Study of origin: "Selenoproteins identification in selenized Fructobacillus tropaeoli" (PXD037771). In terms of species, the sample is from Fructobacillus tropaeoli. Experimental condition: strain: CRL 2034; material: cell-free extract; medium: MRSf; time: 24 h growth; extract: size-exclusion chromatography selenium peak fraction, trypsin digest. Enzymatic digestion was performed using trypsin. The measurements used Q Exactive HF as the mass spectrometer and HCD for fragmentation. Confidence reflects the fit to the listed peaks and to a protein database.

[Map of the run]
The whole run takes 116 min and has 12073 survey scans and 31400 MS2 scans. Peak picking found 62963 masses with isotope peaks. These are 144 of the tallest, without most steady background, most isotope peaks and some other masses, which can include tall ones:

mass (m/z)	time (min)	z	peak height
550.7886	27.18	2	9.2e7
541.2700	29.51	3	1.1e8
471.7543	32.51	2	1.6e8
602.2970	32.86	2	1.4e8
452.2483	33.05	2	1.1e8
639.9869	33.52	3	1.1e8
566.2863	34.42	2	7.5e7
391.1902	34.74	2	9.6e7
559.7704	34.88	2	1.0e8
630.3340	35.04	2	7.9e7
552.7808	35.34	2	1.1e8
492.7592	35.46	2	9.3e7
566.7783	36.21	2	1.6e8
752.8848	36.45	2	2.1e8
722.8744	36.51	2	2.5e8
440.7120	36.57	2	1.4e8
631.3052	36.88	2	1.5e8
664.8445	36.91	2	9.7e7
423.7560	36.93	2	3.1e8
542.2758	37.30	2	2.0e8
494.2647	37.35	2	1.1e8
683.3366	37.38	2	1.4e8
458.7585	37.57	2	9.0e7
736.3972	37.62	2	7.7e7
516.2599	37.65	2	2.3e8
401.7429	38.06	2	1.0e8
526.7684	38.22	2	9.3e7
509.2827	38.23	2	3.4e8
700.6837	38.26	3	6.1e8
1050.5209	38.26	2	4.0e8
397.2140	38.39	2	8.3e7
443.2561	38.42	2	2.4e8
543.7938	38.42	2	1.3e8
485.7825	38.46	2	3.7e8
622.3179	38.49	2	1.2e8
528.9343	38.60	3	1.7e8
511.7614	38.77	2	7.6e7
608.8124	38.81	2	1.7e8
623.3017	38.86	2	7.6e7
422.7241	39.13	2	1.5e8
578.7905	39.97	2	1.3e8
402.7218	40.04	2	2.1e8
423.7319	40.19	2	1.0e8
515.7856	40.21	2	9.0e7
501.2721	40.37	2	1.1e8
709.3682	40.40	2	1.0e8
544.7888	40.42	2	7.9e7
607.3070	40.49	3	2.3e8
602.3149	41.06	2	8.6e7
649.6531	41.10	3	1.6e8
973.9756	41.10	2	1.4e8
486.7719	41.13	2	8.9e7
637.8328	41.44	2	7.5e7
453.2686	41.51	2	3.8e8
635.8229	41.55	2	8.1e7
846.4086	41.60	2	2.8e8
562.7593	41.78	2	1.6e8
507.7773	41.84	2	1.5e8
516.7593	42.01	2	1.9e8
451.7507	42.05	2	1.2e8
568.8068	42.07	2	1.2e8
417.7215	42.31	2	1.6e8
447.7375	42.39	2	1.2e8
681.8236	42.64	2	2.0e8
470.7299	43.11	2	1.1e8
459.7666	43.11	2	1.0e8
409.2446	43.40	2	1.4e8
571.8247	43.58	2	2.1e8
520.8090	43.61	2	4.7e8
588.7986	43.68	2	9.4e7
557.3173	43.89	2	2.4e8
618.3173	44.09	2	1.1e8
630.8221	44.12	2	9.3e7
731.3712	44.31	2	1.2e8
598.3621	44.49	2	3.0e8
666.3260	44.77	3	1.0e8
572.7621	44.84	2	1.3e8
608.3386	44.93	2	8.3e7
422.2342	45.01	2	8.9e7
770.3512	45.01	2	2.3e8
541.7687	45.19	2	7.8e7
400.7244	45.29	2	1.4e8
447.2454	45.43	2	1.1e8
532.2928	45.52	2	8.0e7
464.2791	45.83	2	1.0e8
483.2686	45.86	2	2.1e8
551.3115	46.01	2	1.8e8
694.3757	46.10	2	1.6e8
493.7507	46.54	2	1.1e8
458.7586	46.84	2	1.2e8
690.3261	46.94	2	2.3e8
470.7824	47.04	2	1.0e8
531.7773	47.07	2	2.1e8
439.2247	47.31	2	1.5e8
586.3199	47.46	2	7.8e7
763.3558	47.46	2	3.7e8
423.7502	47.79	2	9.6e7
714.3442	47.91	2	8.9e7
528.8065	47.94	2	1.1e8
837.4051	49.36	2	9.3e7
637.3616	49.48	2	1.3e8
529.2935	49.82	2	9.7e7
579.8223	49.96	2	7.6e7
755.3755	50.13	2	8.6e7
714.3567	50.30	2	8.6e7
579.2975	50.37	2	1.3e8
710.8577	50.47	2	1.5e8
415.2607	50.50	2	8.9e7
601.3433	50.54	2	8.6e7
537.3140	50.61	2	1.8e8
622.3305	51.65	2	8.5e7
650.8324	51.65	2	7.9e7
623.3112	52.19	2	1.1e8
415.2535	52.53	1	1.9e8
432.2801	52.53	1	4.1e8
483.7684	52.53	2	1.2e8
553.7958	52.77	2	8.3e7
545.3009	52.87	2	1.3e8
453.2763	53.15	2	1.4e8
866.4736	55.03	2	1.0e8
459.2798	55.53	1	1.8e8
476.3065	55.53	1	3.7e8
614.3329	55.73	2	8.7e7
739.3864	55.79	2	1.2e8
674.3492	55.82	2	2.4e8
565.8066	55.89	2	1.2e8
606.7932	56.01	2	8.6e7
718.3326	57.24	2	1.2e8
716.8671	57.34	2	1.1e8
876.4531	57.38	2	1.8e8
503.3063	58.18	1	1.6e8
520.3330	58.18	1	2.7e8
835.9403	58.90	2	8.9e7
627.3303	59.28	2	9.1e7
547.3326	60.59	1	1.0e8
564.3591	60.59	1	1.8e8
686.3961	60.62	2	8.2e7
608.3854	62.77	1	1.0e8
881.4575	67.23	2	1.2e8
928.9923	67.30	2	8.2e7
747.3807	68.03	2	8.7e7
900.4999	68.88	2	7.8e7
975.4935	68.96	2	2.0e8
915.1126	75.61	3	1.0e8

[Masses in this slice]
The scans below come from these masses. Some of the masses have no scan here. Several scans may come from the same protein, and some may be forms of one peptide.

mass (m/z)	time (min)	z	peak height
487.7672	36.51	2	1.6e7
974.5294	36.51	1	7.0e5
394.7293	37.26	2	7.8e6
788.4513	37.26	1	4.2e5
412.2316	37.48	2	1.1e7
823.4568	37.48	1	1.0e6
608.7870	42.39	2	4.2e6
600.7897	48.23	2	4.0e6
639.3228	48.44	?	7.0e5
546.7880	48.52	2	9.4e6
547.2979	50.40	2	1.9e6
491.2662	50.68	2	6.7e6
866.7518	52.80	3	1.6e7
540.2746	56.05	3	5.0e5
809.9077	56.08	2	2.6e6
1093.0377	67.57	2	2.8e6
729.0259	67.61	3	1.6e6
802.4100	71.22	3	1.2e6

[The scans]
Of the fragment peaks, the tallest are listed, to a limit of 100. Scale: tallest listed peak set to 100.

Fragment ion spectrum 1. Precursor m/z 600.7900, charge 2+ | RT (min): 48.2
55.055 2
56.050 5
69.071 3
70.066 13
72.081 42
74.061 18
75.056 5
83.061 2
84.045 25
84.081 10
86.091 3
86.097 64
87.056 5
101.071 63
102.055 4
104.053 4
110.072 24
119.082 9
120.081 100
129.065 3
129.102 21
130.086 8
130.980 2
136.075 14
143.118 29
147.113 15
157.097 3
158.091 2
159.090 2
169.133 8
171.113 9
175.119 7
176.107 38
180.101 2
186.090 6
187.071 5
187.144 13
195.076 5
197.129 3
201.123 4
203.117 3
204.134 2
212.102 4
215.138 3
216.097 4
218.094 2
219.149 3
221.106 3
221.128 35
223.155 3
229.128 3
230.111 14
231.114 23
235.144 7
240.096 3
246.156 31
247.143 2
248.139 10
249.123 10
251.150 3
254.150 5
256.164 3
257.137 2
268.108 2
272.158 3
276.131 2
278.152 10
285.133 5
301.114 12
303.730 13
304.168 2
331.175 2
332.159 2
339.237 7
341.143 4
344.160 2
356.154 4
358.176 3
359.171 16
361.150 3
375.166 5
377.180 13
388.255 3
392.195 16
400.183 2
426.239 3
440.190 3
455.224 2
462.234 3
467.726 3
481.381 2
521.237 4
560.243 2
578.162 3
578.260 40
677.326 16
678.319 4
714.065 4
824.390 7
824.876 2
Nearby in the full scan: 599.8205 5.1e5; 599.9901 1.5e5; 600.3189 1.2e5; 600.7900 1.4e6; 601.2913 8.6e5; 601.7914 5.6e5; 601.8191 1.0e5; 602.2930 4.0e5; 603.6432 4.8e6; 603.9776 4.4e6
Top candidate: FTQFVGENMK
Posterior probability: 0.99
Competing matches: none
Source protein: DeoR family (DeoR) (R53137_KAKDMLNK_00194, A0ABM9MMX2)
Ions assigned: y1 at 147.11 | y2 at 278.15 | y3 at 392.20 | y4 at 521.24 | y5 at 578.26 | y6 at 677.33 | y7 at 824.39 | b2 at 249.12 | b3 at 377.18 | y1-H2O at 129.10 | y1-NH3 at 130.09 | y3-NH3 at 375.17 | y5-H2O at 560.24 | y8-H2O(2+) at 467.73 | b2-H2O at 231.11 | b3-H2O at 359.17 | a2 at 221.13 | GEN internal at 301.11 | VGEN internal at 400.18 | Imm-V at 72.08 | Imm-T at 74.06 | Imm-E-H2O at 84.05 | Imm-K-NH3 at 84.08 | Imm-N at 87.06 | Imm-Q at 101.07 | Imm-E at 102.06 | Imm-M at 104.05 | Imm-F at 120.08

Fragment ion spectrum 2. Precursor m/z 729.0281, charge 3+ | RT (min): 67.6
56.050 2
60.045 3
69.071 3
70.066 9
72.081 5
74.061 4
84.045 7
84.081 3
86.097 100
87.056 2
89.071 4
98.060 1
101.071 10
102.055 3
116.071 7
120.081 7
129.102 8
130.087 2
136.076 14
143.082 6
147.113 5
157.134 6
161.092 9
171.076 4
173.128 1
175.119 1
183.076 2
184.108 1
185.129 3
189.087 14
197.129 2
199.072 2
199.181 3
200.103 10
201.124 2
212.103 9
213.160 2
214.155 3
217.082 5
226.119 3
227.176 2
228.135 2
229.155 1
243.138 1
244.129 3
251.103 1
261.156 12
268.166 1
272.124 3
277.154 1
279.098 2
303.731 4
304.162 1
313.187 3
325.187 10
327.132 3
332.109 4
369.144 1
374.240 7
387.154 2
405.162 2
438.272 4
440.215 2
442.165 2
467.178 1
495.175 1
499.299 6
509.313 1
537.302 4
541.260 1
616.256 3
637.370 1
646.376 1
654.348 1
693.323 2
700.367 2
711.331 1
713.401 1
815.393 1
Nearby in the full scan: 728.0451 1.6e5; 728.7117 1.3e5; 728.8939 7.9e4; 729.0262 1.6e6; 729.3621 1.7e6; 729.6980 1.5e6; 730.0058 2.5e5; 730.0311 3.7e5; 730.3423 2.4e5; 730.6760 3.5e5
Top candidate: STTDPNLLAQISEDYYLNK
Posterior probability: 0.99
Competing matches: none
Source protein: DeoR family (DeoR) (R53137_KAKDMLNK_00194, A0ABM9MMX2)
Ions assigned: y1 at 147.11 | y1(2+) at 74.06 | y2 at 261.16 | y3 at 374.24 | y4 at 537.30 | y5 at 700.37 | y6 at 815.39 | b2 at 189.09 | b4 at 405.16 | b6 at 616.26 | y1-H2O at 129.10 | y1-NH3 at 130.09 | y2-NH3 at 244.13 | b2-H2O at 171.08 | b3-H2O at 272.12 | b4-H2O at 387.15 | b7-H2O at 711.33 | a1 at 60.05 | a2 at 161.09 | LA-CO internal at 157.13 | IS-CO internal at 173.13 | PN-CO internal at 184.11 | LA internal at 185.13 | TD-H2O internal at 199.07 | LL-CO internal at 199.18 | AQ internal at 200.10 | IS internal at 201.12 | PN internal at 212.10 | TD internal at 217.08 | LL internal at 227.18 | NL internal at 228.14 | DY-CO internal at 251.10 | YL internal at 277.15 | DY internal at 279.10 | LAQ internal at 313.19 | PNL internal at 325.19 | YY internal at 327.13 | SED internal at 332.11 | PNLL internal at 438.27 | YYL internal at 440.22 | SEDY internal at 495.18 | PNLLAQ internal at 637.37 | Imm-P at 70.07 | Imm-E-H2O at 84.05 | Imm-K-NH3 at 84.08 | Imm-L/I at 86.10 | Imm-N at 87.06 | Imm-Q at 101.07 | Imm-E at 102.06 | Imm-Y at 136.08

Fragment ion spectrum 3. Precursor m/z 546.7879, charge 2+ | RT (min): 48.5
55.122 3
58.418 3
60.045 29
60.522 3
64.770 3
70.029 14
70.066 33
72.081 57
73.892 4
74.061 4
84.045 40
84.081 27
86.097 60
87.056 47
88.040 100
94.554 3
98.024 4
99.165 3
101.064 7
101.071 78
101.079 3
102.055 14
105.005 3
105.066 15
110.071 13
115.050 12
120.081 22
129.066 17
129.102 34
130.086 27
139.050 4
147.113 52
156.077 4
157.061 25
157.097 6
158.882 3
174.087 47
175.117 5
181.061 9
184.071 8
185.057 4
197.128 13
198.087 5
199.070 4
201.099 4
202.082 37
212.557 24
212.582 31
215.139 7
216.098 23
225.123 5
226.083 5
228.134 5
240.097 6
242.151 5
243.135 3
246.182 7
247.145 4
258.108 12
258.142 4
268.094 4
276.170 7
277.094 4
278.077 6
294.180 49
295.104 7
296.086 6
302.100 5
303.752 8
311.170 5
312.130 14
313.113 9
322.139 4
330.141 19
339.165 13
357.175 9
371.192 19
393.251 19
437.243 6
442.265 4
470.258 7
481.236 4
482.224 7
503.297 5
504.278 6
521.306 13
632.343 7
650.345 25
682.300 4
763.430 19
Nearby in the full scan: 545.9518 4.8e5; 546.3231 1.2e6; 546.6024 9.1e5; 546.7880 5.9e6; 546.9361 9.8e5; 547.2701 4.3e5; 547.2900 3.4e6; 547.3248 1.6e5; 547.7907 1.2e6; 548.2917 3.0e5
Top candidate: NSQLEQVFK
Posterior probability: 0.99
Competing matches: none
Source protein: DeoR family (DeoR) (R53137_KAKDMLNK_00194, A0ABM9MMX2)
Ions assigned: y1 at 147.11 | y2 at 294.18 | y3 at 393.25 | y4 at 521.31 | y5 at 650.35 | y6 at 763.43 | b2 at 202.08 | b3 at 330.14 | y1-H2O at 129.10 | y1-NH3 at 130.09 | y2-H2O at 276.17 | y4-H2O at 503.30 | y4-NH3 at 504.28 | y5-H2O at 632.34 | y7-H2O(2+) at 437.24 | b2-H2O at 184.07 | b2-NH3 at 185.06 | b3-H2O at 312.13 | b3-NH3 at 313.11 | a1 at 87.06 | a2 at 174.09 | EQV-H2O internal at 339.17 | EQV internal at 357.18 | QLE internal at 371.19 | LEQV internal at 470.26 | Imm-S at 60.05 | Imm-V at 72.08 | Imm-E-H2O at 84.05 | Imm-K-NH3 at 84.08 | Imm-L/I at 86.10 | Imm-Q at 101.07 | Imm-E at 102.06 | Imm-F at 120.08

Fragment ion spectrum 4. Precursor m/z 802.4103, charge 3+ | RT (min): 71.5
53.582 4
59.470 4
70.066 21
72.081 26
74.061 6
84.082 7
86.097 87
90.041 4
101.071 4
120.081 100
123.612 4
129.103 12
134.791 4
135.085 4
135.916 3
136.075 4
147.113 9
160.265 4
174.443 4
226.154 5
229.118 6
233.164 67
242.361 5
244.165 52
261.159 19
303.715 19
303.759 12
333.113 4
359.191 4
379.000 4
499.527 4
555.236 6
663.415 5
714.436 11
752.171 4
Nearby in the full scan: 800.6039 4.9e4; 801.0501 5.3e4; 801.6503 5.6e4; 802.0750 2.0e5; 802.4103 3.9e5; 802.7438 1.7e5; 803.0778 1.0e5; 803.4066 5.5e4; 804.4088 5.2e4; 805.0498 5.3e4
Top candidate: unassigned

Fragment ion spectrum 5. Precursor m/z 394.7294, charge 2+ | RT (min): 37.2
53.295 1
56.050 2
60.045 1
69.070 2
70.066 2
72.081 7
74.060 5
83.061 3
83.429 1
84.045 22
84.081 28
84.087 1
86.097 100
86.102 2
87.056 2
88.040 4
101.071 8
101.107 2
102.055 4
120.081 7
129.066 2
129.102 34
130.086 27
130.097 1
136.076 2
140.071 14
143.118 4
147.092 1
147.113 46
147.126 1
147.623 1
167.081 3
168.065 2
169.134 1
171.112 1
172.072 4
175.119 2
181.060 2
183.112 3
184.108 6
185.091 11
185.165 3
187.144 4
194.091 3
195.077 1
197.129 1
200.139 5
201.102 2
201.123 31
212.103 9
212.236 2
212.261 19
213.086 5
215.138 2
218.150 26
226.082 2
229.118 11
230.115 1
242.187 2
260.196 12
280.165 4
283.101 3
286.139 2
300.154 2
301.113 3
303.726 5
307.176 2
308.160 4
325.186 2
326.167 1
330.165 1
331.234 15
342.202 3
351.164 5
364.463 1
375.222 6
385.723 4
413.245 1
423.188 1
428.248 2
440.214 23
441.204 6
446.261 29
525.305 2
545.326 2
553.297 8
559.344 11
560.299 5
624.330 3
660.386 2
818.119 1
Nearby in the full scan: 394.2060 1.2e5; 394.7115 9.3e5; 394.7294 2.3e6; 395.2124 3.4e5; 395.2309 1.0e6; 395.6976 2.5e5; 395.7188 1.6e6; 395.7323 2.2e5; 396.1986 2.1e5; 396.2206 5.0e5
Top candidate: QTIDLAK
Posterior probability: 0.99
Competing matches: none
Source protein: DeoR family (DeoR) (R53137_KAKDMLNK_00194, A0ABM9MMX2)
Ions assigned: y1 at 147.11 | y2 at 218.15 | y3 at 331.23 | y4 at 446.26 | y5 at 559.34 | y6 at 660.39 | b2 at 230.12 | y1-H2O at 129.10 | y1-NH3 at 130.09 | y2-H2O at 200.14 | y2-NH3 at 201.12 | y4-H2O at 428.25 | b2-H2O at 212.10 | b2-NH3 at 213.09 | b3-H2O at 325.19 | b3-NH3 at 326.17 | b4-H2O at 440.21 | b5-H2O at 553.30 | b6-H2O at 624.33 | a1 at 101.07 | precursor-H2O(2+) at 385.72 | TI-CO internal at 187.14 | TI-H2O internal at 197.13 | TI internal at 215.14 | ID internal at 229.12 | DLA internal at 300.15 | TID internal at 330.17 | IDL internal at 342.20 | Imm-T at 74.06 | Imm-Q-NH3 at 84.05 | Imm-K-NH3 at 84.08 | Imm-L/I at 86.10 | Imm-D at 88.04 | Imm-K at 101.11

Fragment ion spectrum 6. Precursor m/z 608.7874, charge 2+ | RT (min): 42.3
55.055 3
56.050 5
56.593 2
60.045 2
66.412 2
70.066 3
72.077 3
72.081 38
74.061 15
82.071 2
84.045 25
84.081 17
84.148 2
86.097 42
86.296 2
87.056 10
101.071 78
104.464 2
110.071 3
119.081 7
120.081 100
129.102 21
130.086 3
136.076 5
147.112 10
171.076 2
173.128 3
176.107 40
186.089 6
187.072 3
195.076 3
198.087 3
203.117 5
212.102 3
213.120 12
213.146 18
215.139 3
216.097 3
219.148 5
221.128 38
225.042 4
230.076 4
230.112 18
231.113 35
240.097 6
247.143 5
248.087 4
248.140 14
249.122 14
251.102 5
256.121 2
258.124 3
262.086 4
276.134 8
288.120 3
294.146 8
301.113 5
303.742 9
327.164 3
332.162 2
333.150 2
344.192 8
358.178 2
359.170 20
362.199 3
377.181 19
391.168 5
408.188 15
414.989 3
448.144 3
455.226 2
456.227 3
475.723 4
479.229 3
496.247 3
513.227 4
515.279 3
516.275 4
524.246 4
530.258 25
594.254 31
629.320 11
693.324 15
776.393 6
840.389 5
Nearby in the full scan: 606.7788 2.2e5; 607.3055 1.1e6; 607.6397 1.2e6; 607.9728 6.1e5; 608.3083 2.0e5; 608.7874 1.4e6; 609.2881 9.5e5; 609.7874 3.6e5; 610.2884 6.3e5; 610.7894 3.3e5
Against scan 1, the neutral mass is about 15.99 Da heavier. Shared peaks include scan 1's b2, b3 and y1. Moved by the same mass: scan 1's y2 to 294.15, y3 to 408.19, y5 to 594.25, y6 to 693.32, y7 to 840.39.
Top candidate: FTQFVGENM(+15.99)K
Posterior probability: 0.99
Competing matches: none
Source protein: DeoR family (DeoR) (R53137_KAKDMLNK_00194, A0ABM9MMX2)
Ions assigned: y1 at 147.11 | y2 at 294.15 | y3 at 408.19 | y5 at 594.25 | y6 at 693.32 | y7 at 840.39 | b2 at 249.12 | b3 at 377.18 | b4 at 524.25 | y1-H2O at 129.10 | y1-NH3 at 130.09 | y2-H2O at 276.13 | y3-CH4SO at 344.19 | y3-NH3 at 391.17 | y5-CH4SO at 530.26 | y6-CH4SO at 629.32 | y7-CH4SO at 776.39 | y8-H2O(2+) at 475.72 | b2-H2O at 231.11 | b3-H2O at 359.17 | a2 at 221.13 | GE internal at 187.07 | TQ-H2O internal at 212.10 | FV-CO internal at 219.15 | TQ internal at 230.11 | FV internal at 247.14 | NM(+15.99) internal at 262.09 | GEN internal at 301.11 | Imm-V at 72.08 | Imm-T at 74.06 | Imm-E-H2O at 84.05 | Imm-K-NH3 at 84.08 | Imm-N at 87.06 | Imm-Q at 101.07 | Imm-F at 120.08

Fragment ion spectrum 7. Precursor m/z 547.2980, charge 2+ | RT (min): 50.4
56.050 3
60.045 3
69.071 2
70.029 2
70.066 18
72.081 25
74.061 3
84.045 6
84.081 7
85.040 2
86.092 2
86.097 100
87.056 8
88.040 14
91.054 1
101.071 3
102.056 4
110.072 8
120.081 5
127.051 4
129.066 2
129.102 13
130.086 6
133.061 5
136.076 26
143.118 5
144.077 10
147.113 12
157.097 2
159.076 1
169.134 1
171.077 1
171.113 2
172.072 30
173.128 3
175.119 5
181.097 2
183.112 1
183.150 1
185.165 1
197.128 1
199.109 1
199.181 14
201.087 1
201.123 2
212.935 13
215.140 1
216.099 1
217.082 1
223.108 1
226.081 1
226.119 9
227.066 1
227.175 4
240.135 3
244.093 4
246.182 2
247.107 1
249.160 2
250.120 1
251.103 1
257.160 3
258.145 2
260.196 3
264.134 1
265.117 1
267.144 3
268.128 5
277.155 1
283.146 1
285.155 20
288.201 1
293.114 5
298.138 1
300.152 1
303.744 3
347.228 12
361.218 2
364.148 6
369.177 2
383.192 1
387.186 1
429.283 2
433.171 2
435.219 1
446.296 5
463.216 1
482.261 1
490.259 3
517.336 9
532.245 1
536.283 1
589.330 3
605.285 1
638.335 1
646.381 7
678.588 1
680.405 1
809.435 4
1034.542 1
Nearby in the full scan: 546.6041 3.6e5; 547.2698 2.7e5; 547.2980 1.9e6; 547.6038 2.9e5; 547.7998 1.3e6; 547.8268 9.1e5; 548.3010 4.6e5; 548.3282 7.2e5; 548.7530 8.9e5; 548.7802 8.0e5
Top candidate: NGLYEAVSIK
Posterior probability: 0.99
Competing matches: none
Source protein: DeoR family (DeoR) (R53137_KAKDMLNK_00194, A0ABM9MMX2)
Ions assigned: y1 at 147.11 | y2 at 260.20 | y3 at 347.23 | y4 at 446.30 | y5 at 517.34 | y6 at 646.38 | y7 at 809.44 | b2 at 172.07 | b3 at 285.16 | y1-H2O at 129.10 | y1-NH3 at 130.09 | b3-H2O at 267.14 | b3-NH3 at 268.13 | a1 at 87.06 | a2 at 144.08 | a3 at 257.16 | GL-CO internal at 143.12 | GL internal at 171.11 | SI-CO internal at 173.13 | SI-H2O internal at 183.11 | EA internal at 201.09 | SI internal at 201.12 | AVS-H2O internal at 240.14 | LY-CO internal at 249.16 | AVS internal at 258.15 | YE-CO internal at 265.12 | LY internal at 277.16 | YE internal at 293.11 | YEA internal at 364.15 | EAVS internal at 387.19 | GLYE internal at 463.22 | Imm-S at 60.05 | Imm-V at 72.08 | Imm-E-H2O at 84.05 | Imm-K-NH3 at 84.08 | Imm-L/I at 86.10 | Imm-E at 102.06 | Imm-Y at 136.08

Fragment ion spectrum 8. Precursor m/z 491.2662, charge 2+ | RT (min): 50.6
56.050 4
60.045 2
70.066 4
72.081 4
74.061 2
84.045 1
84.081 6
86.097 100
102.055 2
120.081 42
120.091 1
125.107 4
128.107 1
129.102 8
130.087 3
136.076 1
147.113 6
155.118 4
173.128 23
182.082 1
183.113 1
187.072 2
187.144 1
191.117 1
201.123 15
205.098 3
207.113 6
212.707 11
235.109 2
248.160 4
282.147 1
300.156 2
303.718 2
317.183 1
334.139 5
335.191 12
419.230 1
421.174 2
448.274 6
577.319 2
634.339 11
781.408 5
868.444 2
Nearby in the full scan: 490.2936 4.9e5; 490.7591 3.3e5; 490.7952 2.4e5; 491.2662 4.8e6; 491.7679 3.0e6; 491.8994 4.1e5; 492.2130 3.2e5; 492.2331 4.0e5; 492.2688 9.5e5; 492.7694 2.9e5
Top candidate: LSFGEISTK
Posterior probability: 0.99
Competing matches: none
Source protein: DeoR family (DeoR) (R53137_KAKDMLNK_00194, A0ABM9MMX2)
Ions assigned: y1 at 147.11 | y2 at 248.16 | y3 at 335.19 | y4 at 448.27 | y5 at 577.32 | y6 at 634.34 | y7 at 781.41 | y8 at 868.44 | b2 at 201.12 | y1-H2O at 129.10 | y1-NH3 at 130.09 | y3-H2O at 317.18 | b2-H2O at 183.11 | a2 at 173.13 | GE internal at 187.07 | FG internal at 205.10 | SF-CO internal at 207.11 | SF internal at 235.11 | GEI-H2O internal at 282.15 | GEI internal at 300.16 | FGE internal at 334.14 | SFGE internal at 421.17 | Imm-S at 60.05 | Imm-T at 74.06 | Imm-E-H2O at 84.05 | Imm-K-NH3 at 84.08 | Imm-L/I at 86.10 | Imm-E at 102.06 | Imm-F at 120.08

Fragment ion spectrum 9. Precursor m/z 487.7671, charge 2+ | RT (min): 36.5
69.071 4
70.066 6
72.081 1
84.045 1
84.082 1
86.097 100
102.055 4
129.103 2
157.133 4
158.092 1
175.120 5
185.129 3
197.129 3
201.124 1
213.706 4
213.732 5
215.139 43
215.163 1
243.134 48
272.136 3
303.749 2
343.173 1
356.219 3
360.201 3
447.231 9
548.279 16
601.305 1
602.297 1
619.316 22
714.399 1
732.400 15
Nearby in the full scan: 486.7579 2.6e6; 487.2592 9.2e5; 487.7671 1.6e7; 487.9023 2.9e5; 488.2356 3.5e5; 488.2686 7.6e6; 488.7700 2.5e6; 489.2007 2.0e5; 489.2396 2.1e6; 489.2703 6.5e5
Top candidate: IEIATSANR
Posterior probability: 0.99
Competing matches: none
Source protein: DeoR family (DeoR) (R53137_KAKDMLNK_00194, A0ABM9MMX2)
Ions assigned: y1 at 175.12 | y3 at 360.20 | y4 at 447.23 | y5 at 548.28 | y6 at 619.32 | y7 at 732.40 | b2 at 243.13 | b3 at 356.22 | y1-NH3 at 158.09 | y2-NH3 at 272.14 | y3-NH3 at 343.17 | y6-H2O at 601.31 | a2 at 215.14 | IA-CO internal at 157.13 | IA internal at 185.13 | Imm-E-H2O at 84.05 | Imm-L/I at 86.10 | Imm-E at 102.06

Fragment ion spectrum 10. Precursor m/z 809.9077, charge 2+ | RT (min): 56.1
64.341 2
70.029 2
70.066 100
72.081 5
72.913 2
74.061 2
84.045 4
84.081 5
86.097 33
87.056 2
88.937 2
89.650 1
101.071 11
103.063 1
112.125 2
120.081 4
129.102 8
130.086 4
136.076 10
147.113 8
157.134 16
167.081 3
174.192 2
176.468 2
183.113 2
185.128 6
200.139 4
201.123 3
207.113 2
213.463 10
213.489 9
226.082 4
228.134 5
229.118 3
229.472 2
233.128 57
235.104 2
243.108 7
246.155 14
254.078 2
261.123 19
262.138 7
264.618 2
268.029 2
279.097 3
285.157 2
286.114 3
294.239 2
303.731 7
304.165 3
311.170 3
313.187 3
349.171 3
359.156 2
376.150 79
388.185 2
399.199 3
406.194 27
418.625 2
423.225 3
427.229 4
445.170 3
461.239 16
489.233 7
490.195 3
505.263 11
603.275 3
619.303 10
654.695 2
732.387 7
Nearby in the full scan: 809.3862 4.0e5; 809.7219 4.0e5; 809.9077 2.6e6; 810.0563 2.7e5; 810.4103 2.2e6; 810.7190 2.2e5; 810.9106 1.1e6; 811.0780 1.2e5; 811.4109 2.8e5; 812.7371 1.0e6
Top candidate: PYDINGNILNVGSDK
Posterior probability: 0.99
Competing matches: none
Source protein: DeoR family (DeoR) (R53137_KAKDMLNK_00194, A0ABM9MMX2)
Ions assigned: y1 at 147.11 | y2 at 262.14 | y3 at 349.17 | y4 at 406.19 | y5 at 505.26 | y6 at 619.30 | y7 at 732.39 | b2 at 261.12 | b3 at 376.15 | b4 at 489.23 | b5 at 603.28 | y1-H2O at 129.10 | y1-NH3 at 130.09 | y4-H2O at 388.19 | a2 at 233.13 | a4 at 461.24 | IN-CO internal at 200.14 | DI-CO internal at 201.12 | IN internal at 228.13 | DI internal at 229.12 | YD internal at 279.10 | ING internal at 285.16 | NGN internal at 286.11 | VGSD internal at 359.16 | INGN internal at 399.20 | Imm-P at 70.07 | Imm-V at 72.08 | Imm-K-NH3 at 84.08 | Imm-L/I at 86.10 | Imm-N at 87.06 | Imm-Y at 136.08

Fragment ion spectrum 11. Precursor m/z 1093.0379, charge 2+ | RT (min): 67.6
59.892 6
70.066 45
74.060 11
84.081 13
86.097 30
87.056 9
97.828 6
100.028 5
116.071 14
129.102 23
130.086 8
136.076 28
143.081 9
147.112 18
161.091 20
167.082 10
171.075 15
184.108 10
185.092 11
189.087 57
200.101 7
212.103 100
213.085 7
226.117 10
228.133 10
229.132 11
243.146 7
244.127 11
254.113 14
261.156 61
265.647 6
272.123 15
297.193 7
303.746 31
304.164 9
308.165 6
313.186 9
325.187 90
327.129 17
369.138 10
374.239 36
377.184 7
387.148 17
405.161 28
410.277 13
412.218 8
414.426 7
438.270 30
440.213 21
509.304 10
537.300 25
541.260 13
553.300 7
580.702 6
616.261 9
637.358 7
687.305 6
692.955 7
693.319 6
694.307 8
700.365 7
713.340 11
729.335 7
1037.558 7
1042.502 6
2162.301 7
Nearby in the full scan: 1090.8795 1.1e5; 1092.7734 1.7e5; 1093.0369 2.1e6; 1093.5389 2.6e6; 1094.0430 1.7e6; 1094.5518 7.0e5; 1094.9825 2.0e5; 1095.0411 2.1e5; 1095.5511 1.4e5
The same neutral mass as scan 2, in a different charge state and at about the same time. The peaks in common include scan 2's b2, b4, b6, y1, y2, y3, y4 and y5.
Top candidate: STTDPNLLAQISEDYYLNK
Posterior probability: 0.99
Competing matches: none
Source protein: DeoR family (DeoR) (R53137_KAKDMLNK_00194, A0ABM9MMX2)
Ions assigned: y1 at 147.11 | y2 at 261.16 | y3 at 374.24 | y4 at 537.30 | y5 at 700.37 | b2 at 189.09 | b4 at 405.16 | b6 at 616.26 | b7 at 729.34 | y1-H2O at 129.10 | y1-NH3 at 130.09 | y2-H2O at 243.15 | y2-NH3 at 244.13 | b2-H2O at 171.08 | b3-H2O at 272.12 | b4-H2O at 387.15 | a2 at 161.09 | LAQ internal at 313.19 | PNL internal at 325.19 | DPN internal at 327.13 | PNLL internal at 438.27 | DPNL internal at 440.21 | PNLLA internal at 509.30 | Imm-P at 70.07 | Imm-T at 74.06 | Imm-K-NH3 at 84.08 | Imm-L/I at 86.10 | Imm-N at 87.06 | Imm-Y at 136.08

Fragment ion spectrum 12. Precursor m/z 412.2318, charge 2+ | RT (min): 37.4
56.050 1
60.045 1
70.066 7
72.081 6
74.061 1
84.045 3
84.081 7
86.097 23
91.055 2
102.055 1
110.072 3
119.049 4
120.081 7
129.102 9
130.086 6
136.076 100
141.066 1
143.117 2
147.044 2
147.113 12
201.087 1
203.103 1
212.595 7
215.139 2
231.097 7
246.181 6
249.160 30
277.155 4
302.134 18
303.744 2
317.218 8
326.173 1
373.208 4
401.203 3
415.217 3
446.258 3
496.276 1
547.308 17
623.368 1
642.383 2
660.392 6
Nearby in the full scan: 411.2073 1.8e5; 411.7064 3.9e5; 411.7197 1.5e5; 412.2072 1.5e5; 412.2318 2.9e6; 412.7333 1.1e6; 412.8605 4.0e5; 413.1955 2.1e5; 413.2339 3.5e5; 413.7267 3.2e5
Top candidate: YLTEAVK
Posterior probability: 0.99
Competing matches: none
Source protein: DeoR family (DeoR) (R53137_KAKDMLNK_00194, A0ABM9MMX2)
Ions assigned: y1 at 147.11 | y2 at 246.18 | y3 at 317.22 | y4 at 446.26 | y5 at 547.31 | y6 at 660.39 | b2 at 277.16 | y1-H2O at 129.10 | y1-NH3 at 130.09 | y6-H2O at 642.38 | a2 at 249.16 | EA internal at 201.09 | TE-CO internal at 203.10 | LT internal at 215.14 | TE internal at 231.10 | TEA internal at 302.13 | TEAV internal at 401.20 | LTEA internal at 415.22 | Imm-V at 72.08 | Imm-T at 74.06 | Imm-E-H2O at 84.05 | Imm-K-NH3 at 84.08 | Imm-L/I at 86.10 | Imm-E at 102.06 | Imm-Y at 136.08

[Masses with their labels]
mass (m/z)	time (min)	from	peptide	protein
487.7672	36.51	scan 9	IEIATSANR	DeoR family (DeoR) (A0ABM9MMX2)
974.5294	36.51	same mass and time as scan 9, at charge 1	IEIATSANR	DeoR family (DeoR) (A0ABM9MMX2)
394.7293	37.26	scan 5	QTIDLAK	DeoR family (DeoR) (A0ABM9MMX2)
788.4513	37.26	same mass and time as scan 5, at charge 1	QTIDLAK	DeoR family (DeoR) (A0ABM9MMX2)
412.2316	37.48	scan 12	YLTEAVK	DeoR family (DeoR) (A0ABM9MMX2)
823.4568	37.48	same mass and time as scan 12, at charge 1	YLTEAVK	DeoR family (DeoR) (A0ABM9MMX2)
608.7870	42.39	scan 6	FTQFVGENM(+15.99)K	DeoR family (DeoR) (A0ABM9MMX2)
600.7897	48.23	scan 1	FTQFVGENMK	DeoR family (DeoR) (A0ABM9MMX2)
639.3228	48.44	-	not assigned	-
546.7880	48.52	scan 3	NSQLEQVFK	DeoR family (DeoR) (A0ABM9MMX2)
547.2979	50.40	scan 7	NGLYEAVSIK	DeoR family (DeoR) (A0ABM9MMX2)
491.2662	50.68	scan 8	LSFGEISTK	DeoR family (DeoR) (A0ABM9MMX2)
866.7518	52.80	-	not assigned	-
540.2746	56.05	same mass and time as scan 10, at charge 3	PYDINGNILNVGSDK	DeoR family (DeoR) (A0ABM9MMX2)
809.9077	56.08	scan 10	PYDINGNILNVGSDK	DeoR family (DeoR) (A0ABM9MMX2)
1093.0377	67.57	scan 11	STTDPNLLAQISEDYYLNK	DeoR family (DeoR) (A0ABM9MMX2)
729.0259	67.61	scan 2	STTDPNLLAQISEDYYLNK	DeoR family (DeoR) (A0ABM9MMX2)
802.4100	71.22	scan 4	not assigned	-

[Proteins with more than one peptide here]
- Scans 1, 2, 3, 5, 6, 7, 8, 9, 10, 11 and 12: 9 peptides of DeoR family (DeoR) (R53137_KAKDMLNK_00194, A0ABM9MMX2). These scans cover residues 2-29, 40-46, 52-69, 137-146, 184-200 and 245-259 of its 315 residues.